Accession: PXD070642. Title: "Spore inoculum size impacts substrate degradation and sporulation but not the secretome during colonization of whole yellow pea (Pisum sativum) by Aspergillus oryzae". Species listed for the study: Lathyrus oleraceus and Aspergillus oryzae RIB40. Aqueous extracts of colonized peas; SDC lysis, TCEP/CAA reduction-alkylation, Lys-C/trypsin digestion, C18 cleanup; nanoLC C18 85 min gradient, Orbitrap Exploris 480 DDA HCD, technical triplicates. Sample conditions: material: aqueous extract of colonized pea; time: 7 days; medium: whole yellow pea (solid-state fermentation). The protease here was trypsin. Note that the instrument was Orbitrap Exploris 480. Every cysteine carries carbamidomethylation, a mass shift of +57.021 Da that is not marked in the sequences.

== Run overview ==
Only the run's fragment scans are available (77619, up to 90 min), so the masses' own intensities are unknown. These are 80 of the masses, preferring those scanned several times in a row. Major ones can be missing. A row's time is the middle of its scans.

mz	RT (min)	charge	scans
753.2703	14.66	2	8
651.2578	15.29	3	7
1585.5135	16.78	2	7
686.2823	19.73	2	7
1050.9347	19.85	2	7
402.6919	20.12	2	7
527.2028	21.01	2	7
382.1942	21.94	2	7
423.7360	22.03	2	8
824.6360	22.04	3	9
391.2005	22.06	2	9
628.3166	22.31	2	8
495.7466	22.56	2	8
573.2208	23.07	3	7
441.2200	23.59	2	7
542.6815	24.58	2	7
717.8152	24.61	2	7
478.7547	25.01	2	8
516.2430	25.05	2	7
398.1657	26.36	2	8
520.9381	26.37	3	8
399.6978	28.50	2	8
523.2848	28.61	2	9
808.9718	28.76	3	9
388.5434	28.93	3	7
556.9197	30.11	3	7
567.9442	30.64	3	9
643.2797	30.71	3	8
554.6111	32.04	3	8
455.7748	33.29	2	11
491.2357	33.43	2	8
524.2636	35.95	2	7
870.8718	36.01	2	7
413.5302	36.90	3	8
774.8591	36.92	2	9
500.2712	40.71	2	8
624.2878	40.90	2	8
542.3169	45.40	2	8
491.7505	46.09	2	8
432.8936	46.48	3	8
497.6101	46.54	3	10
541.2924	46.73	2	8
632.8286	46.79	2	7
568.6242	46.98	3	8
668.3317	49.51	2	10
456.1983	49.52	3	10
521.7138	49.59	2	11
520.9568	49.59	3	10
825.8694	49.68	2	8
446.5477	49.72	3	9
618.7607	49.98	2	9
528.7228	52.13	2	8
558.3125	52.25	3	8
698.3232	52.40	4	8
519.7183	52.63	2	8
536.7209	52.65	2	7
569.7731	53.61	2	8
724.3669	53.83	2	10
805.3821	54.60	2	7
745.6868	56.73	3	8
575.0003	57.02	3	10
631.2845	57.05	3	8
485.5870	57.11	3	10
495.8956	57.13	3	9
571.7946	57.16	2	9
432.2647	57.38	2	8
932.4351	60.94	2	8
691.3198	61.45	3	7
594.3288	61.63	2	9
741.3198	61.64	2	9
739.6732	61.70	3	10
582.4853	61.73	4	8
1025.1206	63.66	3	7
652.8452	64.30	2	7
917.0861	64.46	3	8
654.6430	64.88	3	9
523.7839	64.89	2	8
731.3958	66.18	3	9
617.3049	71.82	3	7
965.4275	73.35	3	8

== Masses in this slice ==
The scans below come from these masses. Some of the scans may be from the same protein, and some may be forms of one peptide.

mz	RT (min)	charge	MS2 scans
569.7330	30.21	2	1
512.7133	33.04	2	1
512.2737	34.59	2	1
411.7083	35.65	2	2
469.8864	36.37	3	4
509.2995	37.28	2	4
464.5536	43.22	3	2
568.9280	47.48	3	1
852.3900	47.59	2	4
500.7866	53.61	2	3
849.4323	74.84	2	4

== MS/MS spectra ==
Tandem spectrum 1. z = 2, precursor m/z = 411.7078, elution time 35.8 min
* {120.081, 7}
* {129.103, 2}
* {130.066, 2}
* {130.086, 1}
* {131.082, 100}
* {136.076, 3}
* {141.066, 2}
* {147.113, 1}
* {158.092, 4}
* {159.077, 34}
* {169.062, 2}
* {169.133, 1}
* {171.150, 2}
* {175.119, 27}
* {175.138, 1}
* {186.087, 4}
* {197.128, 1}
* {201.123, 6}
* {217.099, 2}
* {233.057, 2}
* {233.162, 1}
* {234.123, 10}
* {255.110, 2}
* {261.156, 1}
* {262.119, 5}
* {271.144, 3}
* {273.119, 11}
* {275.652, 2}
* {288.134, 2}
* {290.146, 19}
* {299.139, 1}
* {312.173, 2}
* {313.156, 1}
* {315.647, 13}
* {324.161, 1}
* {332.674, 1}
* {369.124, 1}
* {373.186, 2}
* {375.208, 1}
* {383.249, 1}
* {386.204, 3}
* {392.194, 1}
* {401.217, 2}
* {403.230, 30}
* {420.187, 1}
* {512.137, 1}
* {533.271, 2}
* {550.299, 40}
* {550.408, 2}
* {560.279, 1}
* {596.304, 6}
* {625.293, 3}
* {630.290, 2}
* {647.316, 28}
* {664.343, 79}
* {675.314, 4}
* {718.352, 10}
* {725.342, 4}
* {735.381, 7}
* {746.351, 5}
Possible peptides:
#1 SANFLDR	0.99
Fragment ions: 120.081 is Imm-F, 131.082 is a2, 141.066 is b2-H2O, 158.092 is y1-NH3, 159.077 is b2, 175.119 is y1, 186.087 is internal AN, 234.123 is internal NF-CO, 255.110 is b3-H2O, 262.119 is internal NF, 273.119 is b3, 275.652 is y4++, 290.146 is y2, 324.161 is y5-NH3++, 332.674 is y5++, 386.204 is y3-NH3, 392.194 is a4, 403.230 is y3, 420.187 is b4, 533.271 is b5, 550.299 is y4, 630.290 is b6-H2O, 647.316 is y5-NH3, 664.343 is y5, 718.352 is y6-NH3, 735.381 is y6

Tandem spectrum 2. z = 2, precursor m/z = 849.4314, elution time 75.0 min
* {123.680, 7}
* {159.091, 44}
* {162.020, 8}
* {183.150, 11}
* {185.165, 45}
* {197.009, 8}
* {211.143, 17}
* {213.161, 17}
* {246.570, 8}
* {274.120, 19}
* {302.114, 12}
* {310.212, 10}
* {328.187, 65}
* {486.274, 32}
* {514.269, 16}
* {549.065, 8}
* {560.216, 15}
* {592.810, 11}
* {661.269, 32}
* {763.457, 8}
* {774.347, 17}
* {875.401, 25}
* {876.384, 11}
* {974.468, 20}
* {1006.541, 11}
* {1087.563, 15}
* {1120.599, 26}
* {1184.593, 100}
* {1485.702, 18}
Possible peptides:
#1 LVDWPIVTITHQEM[Oxidation]	0.98
Fragment ions: 159.091 is Imm-W, 183.150 is internal PI-CO, 185.165 is a2, 211.143 is internal PI, 213.161 is b2, 274.120 is internal DW-CO, 302.114 is internal DW, 310.212 is internal PIV, 328.187 is b3, 486.274 is a4, 514.269 is b4, 560.216 is y4, 592.810 is y10++, 661.269 is y5, 774.347 is y6, 875.401 is y7, 974.468 is y8, 1087.563 is y9, 1120.599 is y10-CH4SO, 1184.593 is y10, 1485.702 is y12

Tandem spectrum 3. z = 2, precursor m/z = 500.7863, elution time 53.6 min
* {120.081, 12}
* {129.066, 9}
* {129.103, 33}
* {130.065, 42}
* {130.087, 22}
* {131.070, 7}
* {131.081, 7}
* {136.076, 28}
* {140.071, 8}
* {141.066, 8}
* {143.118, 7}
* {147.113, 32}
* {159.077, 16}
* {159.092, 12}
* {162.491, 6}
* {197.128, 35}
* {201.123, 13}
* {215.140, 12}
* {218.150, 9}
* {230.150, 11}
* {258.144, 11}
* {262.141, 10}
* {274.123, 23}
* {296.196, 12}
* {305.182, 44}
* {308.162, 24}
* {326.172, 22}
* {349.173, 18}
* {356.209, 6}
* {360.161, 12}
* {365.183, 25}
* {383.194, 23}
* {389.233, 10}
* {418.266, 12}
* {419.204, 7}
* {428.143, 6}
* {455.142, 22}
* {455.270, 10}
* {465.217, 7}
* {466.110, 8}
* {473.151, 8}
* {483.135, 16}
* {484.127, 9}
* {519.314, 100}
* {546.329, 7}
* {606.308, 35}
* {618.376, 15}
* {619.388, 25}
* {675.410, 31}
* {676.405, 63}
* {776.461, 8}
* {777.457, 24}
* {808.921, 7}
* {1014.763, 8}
Possible peptides:
#1 [Gln->pyro-Glu]-QITGVTLSAK	0.99
Fragment ions: 129.103 is y1-H2O, 130.087 is y1-NH3, 131.081 is internal TG-CO, 141.066 is internal TG-H2O, 147.113 is y1, 159.077 is internal TG, 197.128 is a2, 201.123 is y2-NH3, 215.140 is internal IT, 218.150 is y2, 258.144 is internal TGV, 305.182 is y3, 308.162 is b3-H2O, 326.172 is b3, 365.183 is b4-H2O, 383.194 is b4, 418.266 is y4, 519.314 is y5, 675.410 is y7, 776.461 is y8

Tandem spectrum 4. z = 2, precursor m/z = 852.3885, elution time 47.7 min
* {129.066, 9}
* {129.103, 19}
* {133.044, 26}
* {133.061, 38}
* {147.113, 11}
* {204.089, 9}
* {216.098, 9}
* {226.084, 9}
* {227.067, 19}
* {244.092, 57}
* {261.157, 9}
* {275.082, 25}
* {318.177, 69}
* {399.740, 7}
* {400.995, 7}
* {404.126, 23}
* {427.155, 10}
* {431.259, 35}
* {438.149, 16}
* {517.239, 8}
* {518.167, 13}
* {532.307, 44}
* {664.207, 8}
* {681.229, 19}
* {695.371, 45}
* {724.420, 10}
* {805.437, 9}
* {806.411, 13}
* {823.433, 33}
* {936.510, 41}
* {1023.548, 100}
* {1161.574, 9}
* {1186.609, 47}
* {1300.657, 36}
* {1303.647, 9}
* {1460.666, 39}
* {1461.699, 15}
Possible peptides:
#1 DQCNYSLQYTIGNK	0.99
Fragment ions: 129.103 is y1-H2O, 133.044 is Imm-C(cam), 147.113 is y1, 216.098 is a2, 226.084 is b2-H2O, 227.067 is b2-NH3, 244.092 is b2, 261.157 is y2, 275.082 is internal CN, 318.177 is y3, 404.126 is b3, 431.259 is y4, 518.167 is b4, 532.307 is y5, 664.207 is b5-NH3, 681.229 is b5, 695.371 is y6, 806.411 is y7-NH3, 823.433 is y7, 936.510 is y8, 1023.548 is y9, 1186.609 is y10, 1300.657 is y11, 1460.666 is y12

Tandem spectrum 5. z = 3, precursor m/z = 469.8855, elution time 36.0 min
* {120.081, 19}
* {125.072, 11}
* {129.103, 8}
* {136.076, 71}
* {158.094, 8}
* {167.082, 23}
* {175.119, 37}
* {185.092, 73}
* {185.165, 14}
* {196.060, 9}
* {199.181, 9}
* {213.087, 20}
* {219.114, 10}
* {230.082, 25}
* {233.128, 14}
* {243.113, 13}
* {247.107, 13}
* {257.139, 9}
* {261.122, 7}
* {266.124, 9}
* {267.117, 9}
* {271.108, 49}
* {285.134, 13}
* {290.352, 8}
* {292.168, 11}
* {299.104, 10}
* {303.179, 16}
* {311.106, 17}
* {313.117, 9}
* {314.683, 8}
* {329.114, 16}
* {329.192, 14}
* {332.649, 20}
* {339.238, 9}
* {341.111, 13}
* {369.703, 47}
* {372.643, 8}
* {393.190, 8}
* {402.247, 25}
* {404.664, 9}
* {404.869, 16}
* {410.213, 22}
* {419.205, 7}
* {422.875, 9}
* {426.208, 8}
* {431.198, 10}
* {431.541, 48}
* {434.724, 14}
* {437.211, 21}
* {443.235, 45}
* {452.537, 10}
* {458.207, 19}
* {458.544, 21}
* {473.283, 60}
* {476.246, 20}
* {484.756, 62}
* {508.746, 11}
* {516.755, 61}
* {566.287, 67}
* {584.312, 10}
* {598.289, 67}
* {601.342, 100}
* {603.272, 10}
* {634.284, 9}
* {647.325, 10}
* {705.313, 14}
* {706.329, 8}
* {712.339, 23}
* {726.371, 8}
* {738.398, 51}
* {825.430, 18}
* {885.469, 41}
Possible peptides:
#1 DPYM[Oxidation]FHQANLR	0.99
Fragment ions: 120.081 is Imm-F, 136.076 is Imm-Y, 158.094 is y1-NH3, 175.119 is y1, 185.092 is a2, 213.087 is b2, 233.128 is internal PY-CO, 257.139 is internal FH-CO, 261.122 is internal PY, 266.124 is internal HQ, 285.134 is internal FH, 311.106 is internal YM[Oxidation], 369.703 is y6++, 402.247 is y3, 434.724 is y7-NH3++, 443.235 is y7++, 473.283 is y4, 484.756 is y8-CH4SO++, 516.755 is y8++, 566.287 is y9-CH4SO++, 584.312 is y5-NH3, 598.289 is y9++, 601.342 is y5, 738.398 is y6, 885.469 is y7

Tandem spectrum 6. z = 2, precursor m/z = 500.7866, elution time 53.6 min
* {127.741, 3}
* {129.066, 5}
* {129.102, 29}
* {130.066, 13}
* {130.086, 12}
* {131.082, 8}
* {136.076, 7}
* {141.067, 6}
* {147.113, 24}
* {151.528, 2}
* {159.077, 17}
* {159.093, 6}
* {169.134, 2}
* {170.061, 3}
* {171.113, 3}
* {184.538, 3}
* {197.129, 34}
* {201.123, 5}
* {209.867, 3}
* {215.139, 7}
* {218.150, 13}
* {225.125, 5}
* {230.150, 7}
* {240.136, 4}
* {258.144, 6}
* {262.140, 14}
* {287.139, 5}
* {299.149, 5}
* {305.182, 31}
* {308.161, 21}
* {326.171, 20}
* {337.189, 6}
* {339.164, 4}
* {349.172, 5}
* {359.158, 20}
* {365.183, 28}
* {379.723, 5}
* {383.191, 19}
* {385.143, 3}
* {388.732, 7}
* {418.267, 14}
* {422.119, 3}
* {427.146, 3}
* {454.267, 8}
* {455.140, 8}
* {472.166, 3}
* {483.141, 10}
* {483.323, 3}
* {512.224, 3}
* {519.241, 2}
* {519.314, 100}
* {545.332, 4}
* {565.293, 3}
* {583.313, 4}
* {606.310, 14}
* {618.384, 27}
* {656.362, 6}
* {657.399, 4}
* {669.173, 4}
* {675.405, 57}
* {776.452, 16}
The same precursor as scan 3 and at about the same time. Recurring here: that scan's b4, y1, y2, y3, y4, y5, y7 and y8.
Possible peptides:
#1 [Gln->pyro-Glu]-QITGVTLSAK	0.99
Fragment ions: 129.102 is y1-H2O, 130.086 is y1-NH3, 131.082 is internal TG-CO, 141.067 is internal TG-H2O, 147.113 is y1, 159.077 is internal TG, 197.129 is a2, 201.123 is y2-NH3, 215.139 is internal IT, 218.150 is y2, 225.125 is b2, 240.136 is internal TGV-H2O, 258.144 is internal TGV, 305.182 is y3, 308.161 is b3-H2O, 326.171 is b3, 365.183 is b4-H2O, 379.723 is y8-H2O++, 383.191 is b4, 388.732 is y8++, 418.267 is y4, 519.314 is y5, 565.293 is b6-H2O, 583.313 is b6, 618.384 is y6, 657.399 is y7-H2O, 675.405 is y7, 776.452 is y8

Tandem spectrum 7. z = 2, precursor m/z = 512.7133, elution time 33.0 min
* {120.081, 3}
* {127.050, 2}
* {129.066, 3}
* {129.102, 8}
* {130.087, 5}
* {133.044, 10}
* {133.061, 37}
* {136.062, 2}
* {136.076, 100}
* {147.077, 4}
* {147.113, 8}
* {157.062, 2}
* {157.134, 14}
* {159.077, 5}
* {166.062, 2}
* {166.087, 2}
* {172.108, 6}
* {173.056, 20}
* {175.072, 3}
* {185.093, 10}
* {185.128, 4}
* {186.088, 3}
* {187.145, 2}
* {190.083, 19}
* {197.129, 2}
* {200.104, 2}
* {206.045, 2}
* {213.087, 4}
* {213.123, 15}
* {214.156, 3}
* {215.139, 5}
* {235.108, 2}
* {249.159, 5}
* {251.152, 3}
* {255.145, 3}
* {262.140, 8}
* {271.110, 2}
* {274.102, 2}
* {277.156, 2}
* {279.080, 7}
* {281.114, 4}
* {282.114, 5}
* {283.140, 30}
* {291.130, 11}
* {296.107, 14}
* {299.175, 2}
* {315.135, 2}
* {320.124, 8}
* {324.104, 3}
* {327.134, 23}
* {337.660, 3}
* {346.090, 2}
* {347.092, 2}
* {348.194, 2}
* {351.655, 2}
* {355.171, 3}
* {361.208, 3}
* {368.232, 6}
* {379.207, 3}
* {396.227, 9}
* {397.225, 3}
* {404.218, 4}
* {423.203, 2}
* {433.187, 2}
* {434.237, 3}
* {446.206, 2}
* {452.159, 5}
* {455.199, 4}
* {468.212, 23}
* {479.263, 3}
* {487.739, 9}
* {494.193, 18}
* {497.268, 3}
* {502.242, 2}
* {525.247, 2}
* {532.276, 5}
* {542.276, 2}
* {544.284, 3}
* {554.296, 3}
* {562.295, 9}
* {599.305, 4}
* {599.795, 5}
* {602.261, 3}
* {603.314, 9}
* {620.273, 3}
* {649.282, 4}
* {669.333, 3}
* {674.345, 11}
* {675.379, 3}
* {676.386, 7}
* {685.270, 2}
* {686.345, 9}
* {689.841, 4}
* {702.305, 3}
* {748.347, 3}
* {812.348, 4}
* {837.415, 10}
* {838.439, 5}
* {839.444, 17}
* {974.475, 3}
Compared with scan 5, the neutral mass is about 383.22 Da lighter. Shared peaks include scan 5's b2. Shifted by that mass: scan 5's y6 to 355.171 (y3 here), y7 to 502.242 (y4 here).
Possible peptides:
#1 DPYM[Oxidation]FHQA	0.65
Fragment ions: 120.081 is Imm-F, 136.076 is Imm-Y, 185.093 is a2, 200.104 is y2-H2O, 213.087 is b2, 355.171 is y3, 423.203 is y7-CH4SO++, 455.199 is y7++, 502.242 is y4, 649.282 is y5, 748.347 is y6-CH4SO, 812.348 is y6

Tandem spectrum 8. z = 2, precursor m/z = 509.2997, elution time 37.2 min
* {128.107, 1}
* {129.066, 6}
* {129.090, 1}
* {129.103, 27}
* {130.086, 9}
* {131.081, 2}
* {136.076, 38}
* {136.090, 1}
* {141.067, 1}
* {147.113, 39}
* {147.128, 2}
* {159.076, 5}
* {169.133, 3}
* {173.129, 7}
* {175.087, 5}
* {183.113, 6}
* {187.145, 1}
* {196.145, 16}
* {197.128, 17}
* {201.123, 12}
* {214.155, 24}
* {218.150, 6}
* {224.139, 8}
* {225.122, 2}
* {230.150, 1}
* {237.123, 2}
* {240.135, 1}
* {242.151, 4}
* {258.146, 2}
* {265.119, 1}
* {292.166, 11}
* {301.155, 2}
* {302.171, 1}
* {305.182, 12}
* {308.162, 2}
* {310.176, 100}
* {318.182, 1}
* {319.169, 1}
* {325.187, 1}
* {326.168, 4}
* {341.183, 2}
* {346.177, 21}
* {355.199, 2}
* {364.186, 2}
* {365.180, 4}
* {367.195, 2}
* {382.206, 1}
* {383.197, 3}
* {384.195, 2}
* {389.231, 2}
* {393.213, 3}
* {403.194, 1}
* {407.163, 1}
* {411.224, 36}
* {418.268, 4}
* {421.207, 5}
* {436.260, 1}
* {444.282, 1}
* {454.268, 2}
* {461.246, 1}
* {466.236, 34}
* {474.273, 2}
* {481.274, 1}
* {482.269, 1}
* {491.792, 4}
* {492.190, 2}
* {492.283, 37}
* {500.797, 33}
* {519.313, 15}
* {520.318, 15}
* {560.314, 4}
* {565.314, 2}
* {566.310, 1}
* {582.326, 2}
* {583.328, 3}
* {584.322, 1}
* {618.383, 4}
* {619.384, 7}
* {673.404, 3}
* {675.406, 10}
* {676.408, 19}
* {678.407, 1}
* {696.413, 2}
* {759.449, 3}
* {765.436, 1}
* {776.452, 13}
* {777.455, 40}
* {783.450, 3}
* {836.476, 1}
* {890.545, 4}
Compared with scan 6, this peptide measures about 17.03 Da heavier. Recurring here: scan 6's y1, y2, y3, y4, y5, y6, y7 and y8. Moved by the same mass: scan 6's b2 to 242.151.
Possible peptides:
#1 QITGVTLSAK	0.99
Fragment ions: 129.103 is y1-H2O, 130.086 is y1-NH3, 147.113 is y1, 201.123 is y2-NH3, 214.155 is a2, 218.150 is y2, 224.139 is b2-H2O, 225.122 is b2-NH3, 240.135 is internal TGV-H2O, 242.151 is b2, 258.146 is internal TGV, 302.171 is internal TLS, 305.182 is y3, 325.187 is b3-H2O, 326.168 is b3-NH3, 382.206 is b4-H2O, 383.197 is b4-NH3, 418.268 is y4, 481.274 is b5-H2O, 519.313 is y5, 582.326 is b6-H2O, 618.383 is y6, 675.406 is y7, 776.452 is y8

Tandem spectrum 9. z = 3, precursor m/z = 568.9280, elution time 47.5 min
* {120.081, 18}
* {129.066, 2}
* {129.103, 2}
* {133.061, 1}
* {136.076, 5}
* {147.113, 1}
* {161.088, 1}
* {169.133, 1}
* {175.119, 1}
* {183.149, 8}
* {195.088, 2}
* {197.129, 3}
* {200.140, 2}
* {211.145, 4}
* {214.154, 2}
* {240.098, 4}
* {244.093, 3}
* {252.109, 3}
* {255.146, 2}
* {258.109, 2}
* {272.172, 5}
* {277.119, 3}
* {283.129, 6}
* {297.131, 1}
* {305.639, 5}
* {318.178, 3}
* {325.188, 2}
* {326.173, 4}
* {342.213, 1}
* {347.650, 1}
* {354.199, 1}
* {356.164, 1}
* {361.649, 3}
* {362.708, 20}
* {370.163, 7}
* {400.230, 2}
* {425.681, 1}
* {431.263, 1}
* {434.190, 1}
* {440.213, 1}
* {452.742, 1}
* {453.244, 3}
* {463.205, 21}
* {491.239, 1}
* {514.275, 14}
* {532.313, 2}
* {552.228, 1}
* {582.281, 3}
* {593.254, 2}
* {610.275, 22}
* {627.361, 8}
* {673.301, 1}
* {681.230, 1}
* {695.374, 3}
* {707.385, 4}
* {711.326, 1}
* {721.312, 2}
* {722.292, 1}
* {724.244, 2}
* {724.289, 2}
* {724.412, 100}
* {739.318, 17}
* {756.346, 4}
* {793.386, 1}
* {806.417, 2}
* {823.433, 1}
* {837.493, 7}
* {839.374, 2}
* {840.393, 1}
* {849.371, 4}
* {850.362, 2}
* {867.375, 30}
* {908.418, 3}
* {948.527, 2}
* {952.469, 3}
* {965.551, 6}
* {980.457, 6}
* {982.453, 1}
Possible peptides:
#1 DQCNYSLQYTIGNK with an M+1 precursor	0.90
Fragment ions: 129.103 is y1-H2O, 136.076 is Imm-Y, 147.113 is y1, 244.093 is b2, 318.178 is y3, 431.263 is y4, 532.313 is y5, 681.230 is b5, 695.374 is y6, 823.433 is y7

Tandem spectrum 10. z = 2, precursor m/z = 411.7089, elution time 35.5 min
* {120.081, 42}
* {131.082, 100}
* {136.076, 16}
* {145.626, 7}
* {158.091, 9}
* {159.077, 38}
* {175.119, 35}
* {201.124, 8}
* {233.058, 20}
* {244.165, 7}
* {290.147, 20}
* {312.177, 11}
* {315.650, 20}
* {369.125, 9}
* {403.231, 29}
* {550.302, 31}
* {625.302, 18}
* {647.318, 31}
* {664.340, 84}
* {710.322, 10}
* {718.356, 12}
The same precursor as scan 1 and at about the same time. Recurring here: scan 1's b2, y1, y2, y3, y4 and y5.
Possible peptides:
#1 SANFLDR	0.99
Fragment ions: 120.081 is Imm-F, 131.082 is a2, 158.091 is y1-NH3, 159.077 is b2, 175.119 is y1, 290.147 is y2, 403.231 is y3, 550.302 is y4, 647.318 is y5-NH3, 664.340 is y5, 718.356 is y6-NH3

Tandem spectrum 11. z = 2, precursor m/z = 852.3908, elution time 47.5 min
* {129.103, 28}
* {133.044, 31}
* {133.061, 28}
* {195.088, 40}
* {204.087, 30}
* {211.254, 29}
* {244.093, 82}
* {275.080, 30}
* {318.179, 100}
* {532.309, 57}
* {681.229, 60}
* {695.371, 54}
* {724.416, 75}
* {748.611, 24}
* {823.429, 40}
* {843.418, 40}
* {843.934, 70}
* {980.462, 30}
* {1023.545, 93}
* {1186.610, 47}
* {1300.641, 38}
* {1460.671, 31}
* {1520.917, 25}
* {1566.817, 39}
Same precursor as scan 4 and at about the same time. The peaks in common include scan 4's y3, y5, y6, y7, y9, y10, y11 and y12.
Possible peptides:
#1 DQCNYSLQYTIGNK	0.99
Fragment ions: 129.103 is y1-H2O, 133.044 is Imm-C(cam), 244.093 is b2, 275.080 is internal CN, 318.179 is y3, 532.309 is y5, 681.229 is b5, 695.371 is y6, 823.429 is y7, 1023.545 is y9, 1186.610 is y10, 1300.641 is y11, 1460.671 is y12

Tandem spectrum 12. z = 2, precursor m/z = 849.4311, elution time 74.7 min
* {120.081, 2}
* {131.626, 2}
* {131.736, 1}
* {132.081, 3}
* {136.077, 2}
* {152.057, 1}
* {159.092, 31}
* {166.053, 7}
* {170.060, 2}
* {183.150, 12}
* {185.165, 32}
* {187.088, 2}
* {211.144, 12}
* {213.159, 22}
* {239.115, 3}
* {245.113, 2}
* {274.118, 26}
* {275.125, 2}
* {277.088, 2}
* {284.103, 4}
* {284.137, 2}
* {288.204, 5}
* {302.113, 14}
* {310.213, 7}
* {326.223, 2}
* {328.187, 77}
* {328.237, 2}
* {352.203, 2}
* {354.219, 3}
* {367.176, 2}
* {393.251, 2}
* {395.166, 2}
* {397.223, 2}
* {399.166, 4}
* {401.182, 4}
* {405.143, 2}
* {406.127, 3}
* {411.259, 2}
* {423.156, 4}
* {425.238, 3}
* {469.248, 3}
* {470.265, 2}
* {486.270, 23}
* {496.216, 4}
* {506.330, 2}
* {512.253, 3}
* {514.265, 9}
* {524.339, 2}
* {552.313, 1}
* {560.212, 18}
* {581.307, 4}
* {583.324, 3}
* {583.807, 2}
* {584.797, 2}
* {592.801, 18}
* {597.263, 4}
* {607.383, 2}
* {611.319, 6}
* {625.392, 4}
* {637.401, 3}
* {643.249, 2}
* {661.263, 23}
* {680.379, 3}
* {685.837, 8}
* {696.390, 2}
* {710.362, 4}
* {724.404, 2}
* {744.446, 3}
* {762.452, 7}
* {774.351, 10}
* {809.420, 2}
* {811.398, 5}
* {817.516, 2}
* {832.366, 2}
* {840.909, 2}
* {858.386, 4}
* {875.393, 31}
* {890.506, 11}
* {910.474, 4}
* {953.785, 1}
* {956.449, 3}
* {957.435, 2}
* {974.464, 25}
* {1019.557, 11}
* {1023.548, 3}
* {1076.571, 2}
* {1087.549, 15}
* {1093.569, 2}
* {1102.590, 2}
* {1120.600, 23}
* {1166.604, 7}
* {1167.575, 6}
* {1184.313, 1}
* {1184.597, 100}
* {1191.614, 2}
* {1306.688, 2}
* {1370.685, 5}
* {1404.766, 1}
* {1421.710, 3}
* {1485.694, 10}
Same precursor as scan 2 and at about the same time. The peaks in common include scan 2's y5, y6, y7, y8, y9, y10, y10++ and y12.
Possible peptides:
#1 LVDWPIVTITHQEM[Oxidation]	0.99
Fragment ions: 159.092 is Imm-W, 166.053 is y1, 183.150 is internal PI-CO, 185.165 is a2, 211.144 is internal PI, 213.159 is b2, 239.115 is internal TH, 274.118 is internal DW-CO, 277.088 is y2-H2O, 284.137 is internal WP, 302.113 is internal DW, 310.213 is internal PIV, 328.187 is b3, 395.166 is internal HQE, 397.223 is internal WPI, 399.166 is internal DWP, 401.182 is internal VDW, 405.143 is y3-H2O, 406.127 is y3-NH3, 411.259 is internal PIVT, 423.156 is y3, 486.270 is a4, 496.216 is y4-CH4SO, 512.253 is internal DWPI, 514.265 is b4, 560.212 is y4, 583.324 is a5, 583.807 is y10-H2O++, 592.801 is y10++, 597.263 is y5-CH4SO, 611.319 is b5, 625.392 is internal PIVTIT, 643.249 is y5-H2O, 661.263 is y5, 685.837 is y11++, 724.404 is b6, 774.351 is y6, 811.398 is y7-CH4SO, 840.909 is parent-NH3++, 875.393 is y7, 956.449 is y8-H2O, 957.435 is y8-NH3, 974.464 is y8, 1023.548 is y9-CH4SO, 1087.549 is y9, 1120.600 is y10-CH4SO, 1166.604 is y10-H2O, 1167.575 is y10-NH3, 1184.597 is y10, 1370.685 is y11, 1421.710 is y12-CH4SO, 1485.694 is y12

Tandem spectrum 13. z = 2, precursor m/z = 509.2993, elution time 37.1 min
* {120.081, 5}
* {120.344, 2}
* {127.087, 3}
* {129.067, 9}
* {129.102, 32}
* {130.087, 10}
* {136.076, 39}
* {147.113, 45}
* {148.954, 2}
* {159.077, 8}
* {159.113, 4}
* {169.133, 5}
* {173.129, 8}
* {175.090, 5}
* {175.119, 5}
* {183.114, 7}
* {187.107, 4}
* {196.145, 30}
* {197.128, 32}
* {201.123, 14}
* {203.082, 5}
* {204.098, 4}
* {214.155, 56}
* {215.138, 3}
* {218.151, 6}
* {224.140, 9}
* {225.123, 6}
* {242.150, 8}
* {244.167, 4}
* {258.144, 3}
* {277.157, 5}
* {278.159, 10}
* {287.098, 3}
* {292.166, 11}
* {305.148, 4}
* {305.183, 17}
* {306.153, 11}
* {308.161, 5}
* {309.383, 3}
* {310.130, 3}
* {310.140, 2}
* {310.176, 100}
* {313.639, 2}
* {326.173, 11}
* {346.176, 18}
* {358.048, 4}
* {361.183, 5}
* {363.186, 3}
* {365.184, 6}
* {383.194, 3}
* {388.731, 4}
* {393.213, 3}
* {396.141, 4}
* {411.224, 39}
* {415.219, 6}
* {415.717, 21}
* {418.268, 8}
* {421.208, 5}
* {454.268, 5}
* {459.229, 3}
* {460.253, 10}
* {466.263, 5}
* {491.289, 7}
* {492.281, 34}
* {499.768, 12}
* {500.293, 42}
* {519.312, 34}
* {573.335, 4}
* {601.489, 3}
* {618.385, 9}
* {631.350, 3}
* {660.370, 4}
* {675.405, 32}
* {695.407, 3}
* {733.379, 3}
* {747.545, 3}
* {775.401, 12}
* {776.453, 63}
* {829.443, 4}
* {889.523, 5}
The same precursor as scan 8 and at about the same time. Recurring here: that scan's y1, y2, y3, y4, y5, y6, y7 and y8.
Possible peptides:
#1 QITGVTLSAK	0.99
Fragment ions: 129.102 is y1-H2O, 130.087 is y1-NH3, 147.113 is y1, 201.123 is y2-NH3, 214.155 is a2, 218.151 is y2, 224.140 is b2-H2O, 225.123 is b2-NH3, 242.150 is b2, 258.144 is internal TGV, 305.183 is y3, 326.173 is b3-NH3, 383.194 is b4-NH3, 388.731 is y8++, 418.268 is y4, 500.293 is parent-H2O++, 519.312 is y5, 618.385 is y6, 675.405 is y7, 695.407 is b7-H2O, 776.453 is y8

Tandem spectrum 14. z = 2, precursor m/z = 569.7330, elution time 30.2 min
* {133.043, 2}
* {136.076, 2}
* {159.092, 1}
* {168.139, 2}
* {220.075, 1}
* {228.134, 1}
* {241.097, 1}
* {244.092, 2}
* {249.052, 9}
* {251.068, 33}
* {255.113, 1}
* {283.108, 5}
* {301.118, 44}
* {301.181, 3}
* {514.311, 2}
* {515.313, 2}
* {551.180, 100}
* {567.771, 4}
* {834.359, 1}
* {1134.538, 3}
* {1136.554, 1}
Possible peptides:
#1 DPYM[Oxidation]FHQAN	0.45
Fragment ions: 136.076 is Imm-Y

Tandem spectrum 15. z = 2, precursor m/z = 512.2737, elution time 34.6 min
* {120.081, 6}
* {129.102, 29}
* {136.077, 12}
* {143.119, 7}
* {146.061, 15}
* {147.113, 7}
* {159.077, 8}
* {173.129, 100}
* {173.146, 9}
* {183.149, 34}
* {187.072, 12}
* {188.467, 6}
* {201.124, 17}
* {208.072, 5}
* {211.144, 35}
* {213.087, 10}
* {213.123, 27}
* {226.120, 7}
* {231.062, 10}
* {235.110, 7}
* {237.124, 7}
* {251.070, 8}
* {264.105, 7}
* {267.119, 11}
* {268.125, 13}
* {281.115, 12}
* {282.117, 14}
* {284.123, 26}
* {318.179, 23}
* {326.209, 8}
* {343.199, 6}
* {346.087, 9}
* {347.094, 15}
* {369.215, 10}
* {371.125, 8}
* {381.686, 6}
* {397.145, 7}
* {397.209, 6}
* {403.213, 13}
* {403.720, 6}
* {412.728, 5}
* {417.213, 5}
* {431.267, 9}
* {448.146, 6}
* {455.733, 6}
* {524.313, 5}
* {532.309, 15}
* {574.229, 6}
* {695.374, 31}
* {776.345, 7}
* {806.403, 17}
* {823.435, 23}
Against scan 4, this peptide measures about 680.23 Da lighter. Shared peaks include scan 4's y1, y3, y4, y5, y6 and y7.
Possible peptides:
#1 SLQYTIGNK	0.99
Fragment ions: 129.102 is y1-H2O, 136.077 is Imm-Y, 147.113 is y1, 173.129 is a2, 201.124 is b2, 318.179 is y3, 403.213 is y7-H2O++, 431.267 is y4, 532.309 is y5, 695.374 is y6, 806.403 is y7-NH3, 823.435 is y7

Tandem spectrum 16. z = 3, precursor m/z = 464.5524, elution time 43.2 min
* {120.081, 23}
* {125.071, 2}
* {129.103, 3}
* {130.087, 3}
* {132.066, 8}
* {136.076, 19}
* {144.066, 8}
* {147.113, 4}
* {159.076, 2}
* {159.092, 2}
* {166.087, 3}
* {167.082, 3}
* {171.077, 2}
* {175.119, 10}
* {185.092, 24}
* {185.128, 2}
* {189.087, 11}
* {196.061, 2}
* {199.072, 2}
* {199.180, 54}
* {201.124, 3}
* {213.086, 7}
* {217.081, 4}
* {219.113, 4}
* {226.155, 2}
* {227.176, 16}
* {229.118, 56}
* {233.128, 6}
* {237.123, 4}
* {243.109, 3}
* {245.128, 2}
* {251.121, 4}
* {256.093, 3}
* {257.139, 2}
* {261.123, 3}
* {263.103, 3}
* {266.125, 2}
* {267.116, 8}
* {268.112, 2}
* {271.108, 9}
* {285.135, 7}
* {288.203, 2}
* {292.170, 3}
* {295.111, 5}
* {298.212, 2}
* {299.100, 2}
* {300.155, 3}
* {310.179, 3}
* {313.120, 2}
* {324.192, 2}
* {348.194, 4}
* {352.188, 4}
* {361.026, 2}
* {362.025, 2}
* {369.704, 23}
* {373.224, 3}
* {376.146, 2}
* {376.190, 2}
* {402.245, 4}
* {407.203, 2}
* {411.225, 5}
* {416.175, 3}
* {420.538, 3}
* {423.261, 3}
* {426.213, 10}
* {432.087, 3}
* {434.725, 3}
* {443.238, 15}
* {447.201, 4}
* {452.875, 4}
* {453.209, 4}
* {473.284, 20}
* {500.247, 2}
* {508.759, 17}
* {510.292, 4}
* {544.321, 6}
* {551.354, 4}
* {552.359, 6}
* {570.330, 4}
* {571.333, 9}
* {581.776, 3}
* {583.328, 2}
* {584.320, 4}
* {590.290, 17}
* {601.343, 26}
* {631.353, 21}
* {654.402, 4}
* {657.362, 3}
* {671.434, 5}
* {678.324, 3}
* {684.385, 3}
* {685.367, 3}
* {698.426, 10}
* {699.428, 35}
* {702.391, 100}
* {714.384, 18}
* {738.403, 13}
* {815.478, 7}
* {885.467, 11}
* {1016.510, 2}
Relative to scan 5, the neutral mass is about 16.00 Da lighter. The peaks in common include scan 5's y1, y3, y4, y5, y6, y6++, y7 and y7++. Shifted by that mass, divided by the ion's charge: scan 5's y8++ to 508.759, y9++ to 590.290.
Possible peptides:
#1 DPYMFHQANLR	0.90
Fragment ions: 120.081 is Imm-F, 136.076 is Imm-Y, 175.119 is y1, 185.092 is a2, 213.086 is b2, 288.203 is y2, 369.704 is y6++, 376.146 is b3, 402.245 is y3, 416.175 is internal MFH, 426.213 is y10+++, 434.725 is y7-NH3++, 443.238 is y7++, 473.284 is y4, 500.247 is y8-NH3++, 508.759 is y8++, 581.776 is y9-NH3++, 584.320 is y5-NH3, 590.290 is y9++, 601.343 is y5, 738.403 is y6, 885.467 is y7, 1016.510 is y8

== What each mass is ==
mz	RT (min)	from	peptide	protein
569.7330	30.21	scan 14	DPYM[Oxidation]FHQAN (only a guess)	DNA, SC005 (Q2UPW2), if the peptide is right
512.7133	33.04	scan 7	DPYM[Oxidation]FHQA (uncertain)	DNA, SC005 (Q2UPW2), if the peptide is right
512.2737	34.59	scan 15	SLQYTIGNK	DNA, SC005 (Q2UPW2)
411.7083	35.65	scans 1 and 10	SANFLDR	DNA, SC005 (Q2UPW2)
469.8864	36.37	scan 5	DPYM[Oxidation]FHQANLR	DNA, SC005 (Q2UPW2)
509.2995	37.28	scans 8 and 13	QITGVTLSAK	DNA, SC005 (Q2UPW2)
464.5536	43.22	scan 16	DPYMFHQANLR	DNA, SC005 (Q2UPW2)
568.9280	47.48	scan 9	DQCNYSLQYTIGNK with an M+1 precursor	DNA, SC005 (Q2UPW2)
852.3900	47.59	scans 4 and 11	DQCNYSLQYTIGNK	DNA, SC005 (Q2UPW2)
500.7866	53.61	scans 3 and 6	[Gln->pyro-Glu]-QITGVTLSAK	DNA, SC005 (Q2UPW2)
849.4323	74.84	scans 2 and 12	LVDWPIVTITHQEM[Oxidation]	DNA, SC005 (Q2UPW2)

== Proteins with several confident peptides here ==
- Scans 1, 2, 3, 4, 5, 6, 8, 9, 10, 11, 12, 13, 15 and 16: 6 peptides of DNA, SC005 (AO090005001484, Q2UPW2). These scans cover residues 542-552, 585-605 and 609-632 of its 685 residues. Scans 7 and 14 may belong here too.